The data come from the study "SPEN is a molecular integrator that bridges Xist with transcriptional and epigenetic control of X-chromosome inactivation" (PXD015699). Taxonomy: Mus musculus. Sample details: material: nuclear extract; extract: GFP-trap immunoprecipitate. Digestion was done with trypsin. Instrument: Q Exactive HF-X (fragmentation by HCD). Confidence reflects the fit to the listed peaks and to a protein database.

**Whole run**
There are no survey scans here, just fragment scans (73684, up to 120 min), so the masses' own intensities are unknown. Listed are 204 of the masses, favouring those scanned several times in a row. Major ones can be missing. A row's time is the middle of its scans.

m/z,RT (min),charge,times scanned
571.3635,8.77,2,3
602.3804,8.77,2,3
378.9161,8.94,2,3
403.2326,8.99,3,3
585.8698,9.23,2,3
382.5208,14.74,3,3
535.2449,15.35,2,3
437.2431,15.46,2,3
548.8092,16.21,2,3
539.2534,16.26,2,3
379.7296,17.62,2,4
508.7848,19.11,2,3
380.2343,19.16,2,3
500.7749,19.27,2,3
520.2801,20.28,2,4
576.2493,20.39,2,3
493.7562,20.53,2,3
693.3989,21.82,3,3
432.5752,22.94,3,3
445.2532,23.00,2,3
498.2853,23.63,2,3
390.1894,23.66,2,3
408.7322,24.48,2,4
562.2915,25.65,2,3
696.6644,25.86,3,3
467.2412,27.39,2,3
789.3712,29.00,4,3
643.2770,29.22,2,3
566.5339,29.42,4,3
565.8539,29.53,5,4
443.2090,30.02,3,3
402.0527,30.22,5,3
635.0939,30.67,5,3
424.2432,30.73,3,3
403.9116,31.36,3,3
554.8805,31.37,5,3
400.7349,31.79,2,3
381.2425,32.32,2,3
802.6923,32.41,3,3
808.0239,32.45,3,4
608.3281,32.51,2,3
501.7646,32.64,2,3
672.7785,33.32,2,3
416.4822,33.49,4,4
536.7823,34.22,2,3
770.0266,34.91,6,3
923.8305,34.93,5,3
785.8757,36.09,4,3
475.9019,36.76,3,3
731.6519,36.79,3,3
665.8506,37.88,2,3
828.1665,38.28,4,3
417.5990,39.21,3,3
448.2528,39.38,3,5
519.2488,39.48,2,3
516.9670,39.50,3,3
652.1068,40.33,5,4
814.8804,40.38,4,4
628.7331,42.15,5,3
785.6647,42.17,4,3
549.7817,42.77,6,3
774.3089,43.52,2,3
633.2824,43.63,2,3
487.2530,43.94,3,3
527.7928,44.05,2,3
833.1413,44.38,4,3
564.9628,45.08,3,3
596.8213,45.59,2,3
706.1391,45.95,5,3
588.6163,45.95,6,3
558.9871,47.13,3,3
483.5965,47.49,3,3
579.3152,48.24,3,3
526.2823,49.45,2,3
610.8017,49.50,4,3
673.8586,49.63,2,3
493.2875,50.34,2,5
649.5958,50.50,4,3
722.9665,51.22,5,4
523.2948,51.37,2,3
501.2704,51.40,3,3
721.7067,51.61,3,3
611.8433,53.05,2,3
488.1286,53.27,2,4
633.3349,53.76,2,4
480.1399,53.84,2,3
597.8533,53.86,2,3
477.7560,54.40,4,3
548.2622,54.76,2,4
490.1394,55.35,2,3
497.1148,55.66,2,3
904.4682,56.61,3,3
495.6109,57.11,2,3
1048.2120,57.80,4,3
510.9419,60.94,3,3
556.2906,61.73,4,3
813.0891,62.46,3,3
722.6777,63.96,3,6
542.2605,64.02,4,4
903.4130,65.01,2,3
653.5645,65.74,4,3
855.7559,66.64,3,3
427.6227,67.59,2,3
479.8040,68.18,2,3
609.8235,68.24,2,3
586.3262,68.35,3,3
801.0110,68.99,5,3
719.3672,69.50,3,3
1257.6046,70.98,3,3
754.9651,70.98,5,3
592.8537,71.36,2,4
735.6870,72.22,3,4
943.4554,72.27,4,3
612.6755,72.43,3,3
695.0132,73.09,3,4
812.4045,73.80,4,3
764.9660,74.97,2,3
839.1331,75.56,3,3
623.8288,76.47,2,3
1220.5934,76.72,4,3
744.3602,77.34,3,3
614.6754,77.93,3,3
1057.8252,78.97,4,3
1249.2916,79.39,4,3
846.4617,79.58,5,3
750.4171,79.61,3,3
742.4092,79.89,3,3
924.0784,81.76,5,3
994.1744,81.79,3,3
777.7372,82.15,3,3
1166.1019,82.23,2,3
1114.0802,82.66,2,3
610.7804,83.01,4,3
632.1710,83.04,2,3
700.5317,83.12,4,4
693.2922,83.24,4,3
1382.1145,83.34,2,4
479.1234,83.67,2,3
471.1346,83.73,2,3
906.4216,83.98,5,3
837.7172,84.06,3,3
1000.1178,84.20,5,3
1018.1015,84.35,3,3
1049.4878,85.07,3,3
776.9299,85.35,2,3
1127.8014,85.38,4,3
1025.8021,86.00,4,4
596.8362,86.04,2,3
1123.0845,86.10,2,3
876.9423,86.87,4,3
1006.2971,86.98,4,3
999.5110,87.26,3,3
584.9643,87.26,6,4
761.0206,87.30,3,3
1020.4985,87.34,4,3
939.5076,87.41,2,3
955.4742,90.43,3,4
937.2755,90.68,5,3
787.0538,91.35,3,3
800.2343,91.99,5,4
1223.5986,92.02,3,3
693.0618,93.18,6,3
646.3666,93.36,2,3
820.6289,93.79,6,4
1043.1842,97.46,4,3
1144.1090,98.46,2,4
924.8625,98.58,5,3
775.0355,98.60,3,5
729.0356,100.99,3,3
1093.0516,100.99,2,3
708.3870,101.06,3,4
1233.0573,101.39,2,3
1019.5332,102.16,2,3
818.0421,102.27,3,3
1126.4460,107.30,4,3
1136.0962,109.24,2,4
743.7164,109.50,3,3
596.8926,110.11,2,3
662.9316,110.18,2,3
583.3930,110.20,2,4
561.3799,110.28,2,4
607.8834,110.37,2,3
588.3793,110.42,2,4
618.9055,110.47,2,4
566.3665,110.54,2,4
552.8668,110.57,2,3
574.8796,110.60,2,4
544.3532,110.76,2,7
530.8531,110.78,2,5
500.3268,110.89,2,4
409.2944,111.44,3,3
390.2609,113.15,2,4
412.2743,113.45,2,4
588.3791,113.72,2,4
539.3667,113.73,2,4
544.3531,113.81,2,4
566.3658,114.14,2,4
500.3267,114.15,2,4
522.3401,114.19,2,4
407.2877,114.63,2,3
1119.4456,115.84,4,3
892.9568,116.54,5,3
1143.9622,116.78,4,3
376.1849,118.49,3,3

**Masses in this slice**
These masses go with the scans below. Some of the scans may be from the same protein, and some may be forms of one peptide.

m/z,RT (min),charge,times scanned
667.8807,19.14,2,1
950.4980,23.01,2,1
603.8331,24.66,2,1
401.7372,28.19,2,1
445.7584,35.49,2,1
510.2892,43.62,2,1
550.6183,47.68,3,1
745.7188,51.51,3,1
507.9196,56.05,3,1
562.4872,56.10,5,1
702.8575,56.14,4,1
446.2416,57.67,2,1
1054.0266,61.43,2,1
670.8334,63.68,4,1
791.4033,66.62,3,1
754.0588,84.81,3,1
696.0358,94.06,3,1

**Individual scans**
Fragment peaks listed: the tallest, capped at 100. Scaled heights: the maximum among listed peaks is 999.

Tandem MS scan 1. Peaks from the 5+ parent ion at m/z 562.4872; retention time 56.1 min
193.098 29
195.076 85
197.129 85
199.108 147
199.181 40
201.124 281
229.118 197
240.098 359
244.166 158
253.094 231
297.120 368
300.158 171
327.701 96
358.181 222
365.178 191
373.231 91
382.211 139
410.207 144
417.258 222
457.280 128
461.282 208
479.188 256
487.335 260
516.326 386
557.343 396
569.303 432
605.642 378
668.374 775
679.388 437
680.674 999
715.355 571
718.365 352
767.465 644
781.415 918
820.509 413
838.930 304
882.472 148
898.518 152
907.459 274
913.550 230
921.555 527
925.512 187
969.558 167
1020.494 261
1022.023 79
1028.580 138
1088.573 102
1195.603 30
Best hit: EQGLEVLPEHDPIRDQSWYVNRK (90%)
From: Probable JmjC domain-containing histone demethylation protein 2C (Jmjd1c, Q69ZK6)
Assignments:
b2-18: 240.098
b3-18: 297.120
internal GLE: 300.158
b4-18: 410.207
y3: 417.258
internal PEHD: 479.188
y4: 516.326
y5: 679.388
y16(3+): 680.674
y17(3+): 718.365
y12(2+): 781.415
y13(2+): 838.930
y14(2+): 907.459
Likely also present: RLPSDVVTGYLALRK/3 at m/z 563.33, with y4 487.335, b5 569.303, b6 668.374, y7 820.509, y8 921.555, b9 925.512, b10 1088.573

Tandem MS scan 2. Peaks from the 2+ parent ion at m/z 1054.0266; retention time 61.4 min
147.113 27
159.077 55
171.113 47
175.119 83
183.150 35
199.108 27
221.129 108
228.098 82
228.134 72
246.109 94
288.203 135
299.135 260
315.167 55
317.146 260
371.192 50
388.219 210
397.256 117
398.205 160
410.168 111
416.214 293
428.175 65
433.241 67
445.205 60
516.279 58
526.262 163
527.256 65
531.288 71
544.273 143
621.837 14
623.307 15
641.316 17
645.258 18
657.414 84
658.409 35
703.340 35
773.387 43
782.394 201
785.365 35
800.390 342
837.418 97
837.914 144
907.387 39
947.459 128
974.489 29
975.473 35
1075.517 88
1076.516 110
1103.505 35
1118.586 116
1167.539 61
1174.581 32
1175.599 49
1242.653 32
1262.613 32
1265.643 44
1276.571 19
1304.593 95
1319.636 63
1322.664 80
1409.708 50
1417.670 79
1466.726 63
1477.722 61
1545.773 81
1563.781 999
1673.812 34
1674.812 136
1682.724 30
Best hit: TGSAVQPGSGFSGTTDFIHLK (99%)
From: Probable JmjC domain-containing histone demethylation protein 2C (Jmjd1c, Q69ZK6)
Assignments:
y1: 147.113
b2: 159.077
internal AV: 171.113
b3-18: 228.098
internal VQ: 228.134
b3: 246.109
b4-18: 299.135
internal GSAV: 315.167
b4: 317.146
a5: 388.219
y3: 397.256
b5-18: 398.205
b5: 416.214
a6: 516.279
b6-18: 526.262
b6: 544.273
y5: 657.414
y15-18(2+): 773.387
y15(2+): 782.394
y16-18(2+): 837.418
y16-17(2+): 837.914
y10: 1118.586
y11: 1265.643
y12: 1322.664
y13: 1409.708
y14: 1466.726
y15-18: 1545.773
y15: 1563.781
y16-17: 1674.812
Likely also present: TFSGSVSHLGESNSYQGTGSVQFPGDQDLR/3 at m/z 1053.15, with y1 175.119, y2 288.203, y4 531.288, y6 703.340, y7 800.390, y8 947.459, y9 1075.517, y10 1174.581

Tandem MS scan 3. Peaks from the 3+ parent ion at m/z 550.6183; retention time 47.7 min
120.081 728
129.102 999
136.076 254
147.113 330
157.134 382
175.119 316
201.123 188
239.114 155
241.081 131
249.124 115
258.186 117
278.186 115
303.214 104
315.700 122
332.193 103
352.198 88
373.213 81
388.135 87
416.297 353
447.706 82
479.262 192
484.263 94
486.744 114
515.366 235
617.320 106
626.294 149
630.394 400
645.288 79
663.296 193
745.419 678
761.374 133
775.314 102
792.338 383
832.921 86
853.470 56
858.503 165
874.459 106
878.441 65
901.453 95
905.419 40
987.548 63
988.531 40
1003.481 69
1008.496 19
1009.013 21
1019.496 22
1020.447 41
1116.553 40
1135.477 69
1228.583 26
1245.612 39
Best hit: KFEEEELDDVLRK (99%)
From: Probable JmjC domain-containing histone demethylation protein 2C (Jmjd1c, Q69ZK6)
Assignments:
imm F: 120.081
y1-18: 129.102
y1: 147.113
y4(2+): 258.186
y2: 303.214
y5(2+): 315.700
y6(2+): 373.213
internal EEE: 388.135
y3: 416.297
y4: 515.366
y5: 630.394
b5-18: 645.288
b5: 663.296
y6: 745.419
y12(2+): 761.374
b6-17: 775.314
b6: 792.338
y7: 858.503
b7: 905.419
y8: 987.548
b8: 1020.447
b9: 1135.477

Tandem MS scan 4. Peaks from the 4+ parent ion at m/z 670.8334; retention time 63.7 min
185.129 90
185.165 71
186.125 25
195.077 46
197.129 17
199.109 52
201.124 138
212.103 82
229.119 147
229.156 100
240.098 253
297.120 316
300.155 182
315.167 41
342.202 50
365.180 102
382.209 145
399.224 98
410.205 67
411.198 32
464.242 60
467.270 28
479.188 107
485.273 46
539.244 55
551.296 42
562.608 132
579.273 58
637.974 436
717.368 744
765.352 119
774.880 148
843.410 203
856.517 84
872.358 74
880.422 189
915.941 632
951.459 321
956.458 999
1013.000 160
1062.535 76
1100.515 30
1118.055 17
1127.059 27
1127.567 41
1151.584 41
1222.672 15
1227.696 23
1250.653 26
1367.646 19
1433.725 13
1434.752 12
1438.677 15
Compared with scan 1, the neutral mass is about 128.10 Da lighter. Shifted by that mass, divided by the ion's charge: scan 1's y5 to 551.296 (y4 here), y12(2+) to 717.368 (y11(2+) here), y13(2+) to 774.880 (y12(2+) here), y14(2+) to 843.410 (y13(2+) here), y16(3+) to 637.974 (y15(3+) here).
Best hit: EQGLEVLPEHDPIRDQSWYVNR (90%)
From: Probable JmjC domain-containing histone demethylation protein 2C (Jmjd1c, Q69ZK6)
Assignments:
internal EV-28: 201.124
internal EV: 229.119
b2-18: 240.098
b3-18: 297.120
internal GLE: 300.155
internal LEV: 342.202
internal GLEV: 399.224
b4-18: 410.205
internal PEHD: 479.188
b5-18: 539.244
y4: 551.296
y13(3+): 562.608
y15(3+): 637.974
y11(2+): 717.368
y12(2+): 774.880
y13(2+): 843.410
y15(2+): 956.458
y16(2+): 1013.000
y17(2+): 1062.535
y18-18(2+): 1118.055
y18(2+): 1127.059
y18(2+) 13C: 1127.567
y11: 1433.725

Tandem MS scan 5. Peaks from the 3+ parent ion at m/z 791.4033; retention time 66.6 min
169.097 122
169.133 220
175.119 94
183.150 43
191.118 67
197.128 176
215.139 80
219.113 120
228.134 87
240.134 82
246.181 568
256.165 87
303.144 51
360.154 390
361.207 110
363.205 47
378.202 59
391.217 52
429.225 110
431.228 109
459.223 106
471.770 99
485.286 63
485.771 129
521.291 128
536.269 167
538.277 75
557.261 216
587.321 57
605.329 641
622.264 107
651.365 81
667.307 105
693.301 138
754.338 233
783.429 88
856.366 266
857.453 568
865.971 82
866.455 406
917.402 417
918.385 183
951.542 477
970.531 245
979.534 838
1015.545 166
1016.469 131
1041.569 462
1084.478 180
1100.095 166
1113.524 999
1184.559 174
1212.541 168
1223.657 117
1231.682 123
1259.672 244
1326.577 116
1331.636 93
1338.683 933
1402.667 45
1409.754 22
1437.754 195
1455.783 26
Best hit: LRVGSTDAGIAFAPVYSMGTSSGK (90%)
From: Probable JmjC domain-containing histone demethylation protein 2C (Jmjd1c, Q69ZK6)
Assignments:
y4: 378.202
b9(2+): 429.225
internal APVY: 431.228
b10(2+): 485.771
b11(2+): 521.291
y6: 536.269
y11(2+): 557.261
y7: 667.307
y8: 754.338
b9: 857.453
y9: 917.402
b10: 970.531
y10: 1016.469
b11: 1041.569
y11: 1113.524
y12: 1184.559
a13: 1231.682
b13: 1259.672
y13: 1331.636
y14: 1402.667
b15: 1455.783

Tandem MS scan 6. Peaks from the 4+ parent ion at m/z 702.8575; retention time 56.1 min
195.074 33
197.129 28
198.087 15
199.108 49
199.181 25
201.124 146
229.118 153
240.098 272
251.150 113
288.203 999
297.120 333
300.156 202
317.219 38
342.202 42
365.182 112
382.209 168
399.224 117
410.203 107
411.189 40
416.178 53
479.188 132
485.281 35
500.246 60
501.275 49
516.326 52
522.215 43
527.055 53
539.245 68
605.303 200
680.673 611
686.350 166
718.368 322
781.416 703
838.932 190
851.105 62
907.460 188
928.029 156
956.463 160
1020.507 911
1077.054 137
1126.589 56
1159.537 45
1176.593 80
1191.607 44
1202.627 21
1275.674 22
Same neutral mass as scan 1, at another charge and at about the same time. The peaks in common include that scan's y4, y12(2+), y13(2+), y14(2+), y16(3+) and y17(3+).
Best hit: EQGLEVLPEHDPIRDQSWYVNRK (90%)
From: Probable JmjC domain-containing histone demethylation protein 2C (Jmjd1c, Q69ZK6)
Assignments:
internal EV-28: 201.124
internal EV: 229.118
b2-18: 240.098
b3-18: 297.120
internal GLE: 300.156
internal LEV: 342.202
internal GLEV: 399.224
b4-18: 410.203
b4-17: 411.189
internal PEHD: 479.188
y4: 516.326
b5-18: 539.245
y14(3+): 605.303
y16(3+): 680.673
y17(3+): 718.368
y12(2+): 781.416
y13(2+): 838.932
y21(3+): 851.105
y14(2+): 907.460
y16(2+): 1020.507
y17(2+): 1077.054
y18(2+): 1126.589

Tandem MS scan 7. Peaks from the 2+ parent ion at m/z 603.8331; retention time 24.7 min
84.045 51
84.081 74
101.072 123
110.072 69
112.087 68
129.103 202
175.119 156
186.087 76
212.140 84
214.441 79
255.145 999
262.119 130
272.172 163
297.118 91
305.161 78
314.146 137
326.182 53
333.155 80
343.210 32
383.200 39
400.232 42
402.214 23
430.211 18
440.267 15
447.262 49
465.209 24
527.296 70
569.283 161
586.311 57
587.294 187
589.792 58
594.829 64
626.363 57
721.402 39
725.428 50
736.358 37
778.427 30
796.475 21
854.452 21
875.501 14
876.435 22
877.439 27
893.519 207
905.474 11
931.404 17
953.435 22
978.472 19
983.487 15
Best hit: QGQPAVVSGVHK (99%)
From: Probable JmjC domain-containing histone demethylation protein 2C (Jmjd1c, Q69ZK6)
Assignments:
imm Q-17: 84.045
imm K-17: 84.081
a1: 101.072
imm H: 110.072
y1-18: 129.103
b2: 186.087
b3-17: 297.118
b3: 314.146
y4: 440.267
y9(2+): 447.262
b5-17: 465.209
y5: 527.296
p-18(2+): 594.829
y6: 626.363
y7: 725.428
y8: 796.475
y9-18: 875.501
y9: 893.519
b10-18: 905.474

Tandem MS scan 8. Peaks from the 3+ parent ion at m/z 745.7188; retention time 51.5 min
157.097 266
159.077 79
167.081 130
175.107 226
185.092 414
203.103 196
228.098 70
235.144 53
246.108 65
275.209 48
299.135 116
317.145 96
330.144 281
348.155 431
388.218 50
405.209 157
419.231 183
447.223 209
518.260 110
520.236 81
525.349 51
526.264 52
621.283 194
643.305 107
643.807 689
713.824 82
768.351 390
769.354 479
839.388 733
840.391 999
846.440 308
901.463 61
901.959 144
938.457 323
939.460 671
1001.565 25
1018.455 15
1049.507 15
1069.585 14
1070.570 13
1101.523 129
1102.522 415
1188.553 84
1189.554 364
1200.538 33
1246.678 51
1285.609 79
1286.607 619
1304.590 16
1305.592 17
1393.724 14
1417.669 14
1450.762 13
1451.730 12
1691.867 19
Relative to scan 2, this peptide measures about 128.10 Da heavier. Shared peaks include that scan's b2, b3 and b4. Moved by the same mass: scan 2's y1 to 275.209 (y2 here), y3 to 525.349 (y4 here), y10 to 1246.678 (y11 here), y11 to 1393.724 (y12 here), y12 to 1450.762 (y13 here).
Best hit: TGSAVQPGSGFSGTTDFIHLKK (90%)
From: Probable JmjC domain-containing histone demethylation protein 2C (Jmjd1c, Q69ZK6)
Assignments:
b2: 159.077
b3-18: 228.098
b3: 246.108
y2: 275.209
b4-18: 299.135
b4: 317.145
y4: 525.349
b6-18: 526.264
b9-17: 768.351
y16(2+): 846.440
y17-18(2+): 901.463
y17-17(2+): 901.959
y8: 1001.565
y11: 1246.678
y12: 1393.724
y13: 1450.762
y16: 1691.867

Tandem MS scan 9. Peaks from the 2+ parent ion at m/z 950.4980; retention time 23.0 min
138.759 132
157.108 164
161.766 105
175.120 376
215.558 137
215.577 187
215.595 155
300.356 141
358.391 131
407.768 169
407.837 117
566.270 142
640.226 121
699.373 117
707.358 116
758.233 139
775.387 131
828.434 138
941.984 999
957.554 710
Best hit: RKGEVEEDSKPNGVLSR (90%)
From: Probable JmjC domain-containing histone demethylation protein 2C (Jmjd1c, Q69ZK6)
Assignments:
y1-18: 157.108
y1: 175.120
b6: 699.373
b7: 828.434
p-17(2+): 941.984
y9: 957.554

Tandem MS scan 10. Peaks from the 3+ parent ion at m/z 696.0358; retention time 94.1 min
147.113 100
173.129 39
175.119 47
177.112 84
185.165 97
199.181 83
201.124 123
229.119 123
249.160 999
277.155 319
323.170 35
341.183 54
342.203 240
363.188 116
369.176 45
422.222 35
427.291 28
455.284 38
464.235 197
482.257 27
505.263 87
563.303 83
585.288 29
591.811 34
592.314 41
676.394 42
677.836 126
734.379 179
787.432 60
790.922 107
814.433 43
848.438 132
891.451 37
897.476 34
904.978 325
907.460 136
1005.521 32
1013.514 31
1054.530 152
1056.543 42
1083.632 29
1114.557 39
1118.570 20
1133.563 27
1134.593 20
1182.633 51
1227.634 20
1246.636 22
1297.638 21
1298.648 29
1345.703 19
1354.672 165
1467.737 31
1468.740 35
Best hit: YILDIIGDKFCQLVTSEK with an M+1 precursor (99%)
From: Probable JmjC domain-containing histone demethylation protein 2C (Jmjd1c, Q69ZK6)
Assignments:
y1: 147.113
internal VT-28: 173.129
internal VT: 201.124
internal LD: 229.119
a2: 249.160
b2: 277.155
internal ILD: 342.203
y3: 363.188
internal ILDI: 455.284
y4: 464.235
b4: 505.263
y5: 563.303
y10(2+): 591.811
y10(2+) 13C: 592.314
y6: 676.394
y12(2+): 677.836
y13(2+): 734.379
y7-17: 787.432
y14(2+): 790.922
y15(2+): 848.438
y16(2+): 904.978
y8: 907.460
y9: 1054.530
y10: 1182.633
y11: 1297.638
y11 13C: 1298.648
y12: 1354.672
y13: 1467.737
y13 13C: 1468.740

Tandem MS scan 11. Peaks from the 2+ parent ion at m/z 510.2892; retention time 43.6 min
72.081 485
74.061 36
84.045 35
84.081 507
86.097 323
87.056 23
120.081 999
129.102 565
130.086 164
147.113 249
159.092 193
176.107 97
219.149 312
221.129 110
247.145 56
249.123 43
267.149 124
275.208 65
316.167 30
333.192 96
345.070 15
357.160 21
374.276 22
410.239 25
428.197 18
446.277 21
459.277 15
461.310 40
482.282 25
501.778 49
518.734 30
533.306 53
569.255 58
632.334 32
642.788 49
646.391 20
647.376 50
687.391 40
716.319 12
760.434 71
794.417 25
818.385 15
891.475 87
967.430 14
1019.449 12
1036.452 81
Best hit: KMNISLWK (99%)
From: Probable JmjC domain-containing histone demethylation protein 2C (Jmjd1c, Q69ZK6)
Assignments:
imm K-17: 84.081
imm L/I: 86.097
imm N: 87.056
y1-18: 129.102
y1-17: 130.086
y1: 147.113
imm W: 159.092
y2-17: 316.167
y2: 333.192
b3-17: 357.160
y3: 446.277
p-17(2+): 501.778
y4: 533.306
y5: 646.391
b6: 687.391
y6: 760.434
y7: 891.475

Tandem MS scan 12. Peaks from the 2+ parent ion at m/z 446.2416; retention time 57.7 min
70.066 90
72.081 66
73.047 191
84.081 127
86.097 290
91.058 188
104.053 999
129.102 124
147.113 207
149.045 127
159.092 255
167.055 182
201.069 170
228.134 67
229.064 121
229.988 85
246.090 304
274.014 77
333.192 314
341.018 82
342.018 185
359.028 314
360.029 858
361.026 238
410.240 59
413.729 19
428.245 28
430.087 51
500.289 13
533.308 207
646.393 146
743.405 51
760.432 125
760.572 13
Compared with scan 11, the neutral mass is about 128.10 Da lighter. The peaks in common include scan 11's y1, y2, y4, y5 and y6.
Best hit: MNISLWK (99%)
From: Probable JmjC domain-containing histone demethylation protein 2C (Jmjd1c, Q69ZK6)
Assignments:
imm K-17: 84.081
imm L/I: 86.097
imm M: 104.053
y1-18: 129.102
y1: 147.113
imm W: 159.092
internal NI: 228.134
b2-17: 229.064
b2: 246.090
y2: 333.192
internal ISLW: 500.289
y4: 533.308
y5: 646.393
y6-17: 743.405
y6: 760.432

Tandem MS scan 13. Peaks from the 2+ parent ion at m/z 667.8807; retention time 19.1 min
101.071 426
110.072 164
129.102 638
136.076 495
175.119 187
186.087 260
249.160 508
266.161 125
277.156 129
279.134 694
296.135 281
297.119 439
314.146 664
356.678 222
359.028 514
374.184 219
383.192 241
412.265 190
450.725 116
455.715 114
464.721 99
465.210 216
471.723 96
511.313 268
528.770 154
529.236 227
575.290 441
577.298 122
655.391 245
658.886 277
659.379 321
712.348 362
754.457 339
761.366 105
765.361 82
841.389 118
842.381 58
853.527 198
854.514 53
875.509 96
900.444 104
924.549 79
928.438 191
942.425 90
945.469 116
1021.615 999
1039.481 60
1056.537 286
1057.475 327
Compared with scan 7, this peptide measures about 128.10 Da heavier. The peaks in common include that scan's b2 and b3. Moved by the same mass: that scan's y5 to 655.391 (y6 here), y6 to 754.457 (y7 here), y7 to 853.527 (y8 here), y8 to 924.549 (y9 here), y9 to 1021.615 (y10 here).
Best hit: QGQPAVVSGVHKK (99%)
From: Probable JmjC domain-containing histone demethylation protein 2C (Jmjd1c, Q69ZK6)
Assignments:
a1: 101.071
imm H: 110.072
y1-18: 129.102
b2: 186.087
internal HK: 266.161
b3-18: 296.135
b3-17: 297.119
b3: 314.146
y3: 412.265
b5-17: 465.210
y10(2+): 511.313
y6: 655.391
y7: 754.457
y8: 853.527
y9: 924.549
y10: 1021.615

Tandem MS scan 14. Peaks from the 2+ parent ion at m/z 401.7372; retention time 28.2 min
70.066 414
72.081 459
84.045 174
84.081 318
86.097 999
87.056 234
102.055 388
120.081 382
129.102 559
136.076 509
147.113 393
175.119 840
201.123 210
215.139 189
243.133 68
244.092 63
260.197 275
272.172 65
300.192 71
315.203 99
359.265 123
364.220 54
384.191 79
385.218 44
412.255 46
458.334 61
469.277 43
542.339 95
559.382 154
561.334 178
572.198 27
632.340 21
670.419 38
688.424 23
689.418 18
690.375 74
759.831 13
Best hit: GGETVVLK (99%)
From: Probable JmjC domain-containing histone demethylation protein 2C (Jmjd1c, Q69ZK6)
Assignments:
imm V: 72.081
imm E-18: 84.045
imm K-17: 84.081
imm L/I: 86.097
a2: 87.056
imm E: 102.055
y1-18: 129.102
y1: 147.113
b3: 244.092
y2: 260.197
internal TVV: 300.192
y3: 359.265
y7-18(2+): 364.220
y4: 458.334
y5: 559.382
y6-18: 670.419
y6: 688.424

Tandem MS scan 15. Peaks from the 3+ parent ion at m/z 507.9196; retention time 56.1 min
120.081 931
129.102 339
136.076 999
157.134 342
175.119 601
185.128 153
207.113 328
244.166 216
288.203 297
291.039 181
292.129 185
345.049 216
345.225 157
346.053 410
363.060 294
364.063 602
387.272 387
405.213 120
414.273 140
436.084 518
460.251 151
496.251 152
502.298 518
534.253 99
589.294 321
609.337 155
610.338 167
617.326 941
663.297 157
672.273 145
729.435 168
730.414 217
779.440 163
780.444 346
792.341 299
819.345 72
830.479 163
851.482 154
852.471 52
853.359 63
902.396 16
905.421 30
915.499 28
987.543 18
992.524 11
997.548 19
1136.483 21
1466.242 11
Compared with scan 3, the neutral mass is about 128.10 Da lighter. Recurring here: scan 3's b5, b6 and b7. Shifted by that mass: scan 3's y2 to 175.119 (y1 here), y3 to 288.203 (y2 here), y4 to 387.272 (y3 here), y5 to 502.298 (y4 here), y6 to 617.326 (y5 here).
Best hit: KFEEEELDDVLR (99%)
From: Probable JmjC domain-containing histone demethylation protein 2C (Jmjd1c, Q69ZK6)
Assignments:
imm F: 120.081
y1: 175.119
y2: 288.203
y3: 387.272
b3: 405.213
y4: 502.298
b4: 534.253
y5: 617.326
b5: 663.297
y6: 730.414
b6: 792.341
b7: 905.421
Likely also present: DHQYQFLEDAVR/3 at m/z 507.58, with y3 345.225, y4 460.251, y5 589.294, b5 672.273, b6 819.345

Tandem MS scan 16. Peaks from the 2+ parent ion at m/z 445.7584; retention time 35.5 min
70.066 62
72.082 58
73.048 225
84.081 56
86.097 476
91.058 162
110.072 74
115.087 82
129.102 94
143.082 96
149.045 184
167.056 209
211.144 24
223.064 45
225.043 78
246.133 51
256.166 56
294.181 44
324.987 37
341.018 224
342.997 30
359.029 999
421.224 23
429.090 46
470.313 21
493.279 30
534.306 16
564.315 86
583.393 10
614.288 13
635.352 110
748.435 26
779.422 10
Best hit: AALAAAQFK (99%)
From: Probable JmjC domain-containing histone demethylation protein 2C (Jmjd1c, Q69ZK6)
Assignments:
imm K-17: 84.081
imm L/I: 86.097
a2: 115.087
y1-18: 129.102
b2: 143.082
b3: 256.166
y2: 294.181
y4: 493.279
y5: 564.315
y6: 635.352
y7: 748.435

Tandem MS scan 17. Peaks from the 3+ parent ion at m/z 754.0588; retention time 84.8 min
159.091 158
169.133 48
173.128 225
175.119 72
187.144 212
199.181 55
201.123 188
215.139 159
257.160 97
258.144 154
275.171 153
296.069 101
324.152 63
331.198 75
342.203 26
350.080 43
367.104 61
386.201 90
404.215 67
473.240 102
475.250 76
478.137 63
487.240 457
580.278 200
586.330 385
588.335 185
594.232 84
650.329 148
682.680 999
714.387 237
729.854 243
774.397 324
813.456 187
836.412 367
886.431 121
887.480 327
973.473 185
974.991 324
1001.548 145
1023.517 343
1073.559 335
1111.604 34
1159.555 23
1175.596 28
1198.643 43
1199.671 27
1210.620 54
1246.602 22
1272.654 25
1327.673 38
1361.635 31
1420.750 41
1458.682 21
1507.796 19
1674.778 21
Best hit: LTPPESQSPLHWLADLAEQK (99%)
From: Probable JmjC domain-containing histone demethylation protein 2C (Jmjd1c, Q69ZK6)
Assignments:
imm W: 159.091
a2: 187.144
b2: 215.139
y2-18: 257.160
y2-17: 258.144
y2: 275.171
internal PPE: 324.152
y3-18: 386.201
y3: 404.215
y4: 475.250
y5: 588.335
y17(3+): 650.329
y18(3+): 682.680
y7: 774.397
y8: 887.480
y17(2+): 974.991
y18(2+): 1023.517
y9: 1073.559
y10: 1210.620
y12: 1420.750
y13: 1507.796

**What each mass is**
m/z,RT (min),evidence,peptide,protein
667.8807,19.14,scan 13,QGQPAVVSGVHKK,Jmjd1c
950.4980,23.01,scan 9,RKGEVEEDSKPNGVLSR,Jmjd1c
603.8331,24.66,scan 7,QGQPAVVSGVHK,Jmjd1c
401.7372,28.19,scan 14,GGETVVLK,Jmjd1c
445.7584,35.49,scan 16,AALAAAQFK,Jmjd1c
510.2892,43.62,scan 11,KMNISLWK,Jmjd1c
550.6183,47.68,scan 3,KFEEEELDDVLRK,Jmjd1c
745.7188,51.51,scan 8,TGSAVQPGSGFSGTTDFIHLKK,Jmjd1c
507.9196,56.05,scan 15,KFEEEELDDVLR,Jmjd1c
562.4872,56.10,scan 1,EQGLEVLPEHDPIRDQSWYVNRK,Jmjd1c
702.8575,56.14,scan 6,EQGLEVLPEHDPIRDQSWYVNRK,Jmjd1c
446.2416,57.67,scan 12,MNISLWK,Jmjd1c
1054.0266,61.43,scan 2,TGSAVQPGSGFSGTTDFIHLK,Jmjd1c
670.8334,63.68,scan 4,EQGLEVLPEHDPIRDQSWYVNR,Jmjd1c
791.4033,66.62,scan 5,LRVGSTDAGIAFAPVYSMGTSSGK,Jmjd1c
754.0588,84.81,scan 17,LTPPESQSPLHWLADLAEQK,Jmjd1c
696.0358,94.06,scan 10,YILDIIGDKFCQLVTSEK with an M+1 precursor,Jmjd1c

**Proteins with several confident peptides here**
- Scans 1, 2, 3, 4, 5, 6, 7, 8, 9, 10, 11, 12, 13, 14, 15, 16 and 17: 16 peptides of Probable JmjC domain-containing histone demethylation protein 2C (Jmjd1c, Q69ZK6). These scans cover residues 1274-1295, 1298-1306, 1471-1487, 1615-1632, 1810-1829, 1887-1910, 1998-2017, 2063-2070, 2176-2188 and 2222-2244 of its 2350 residues.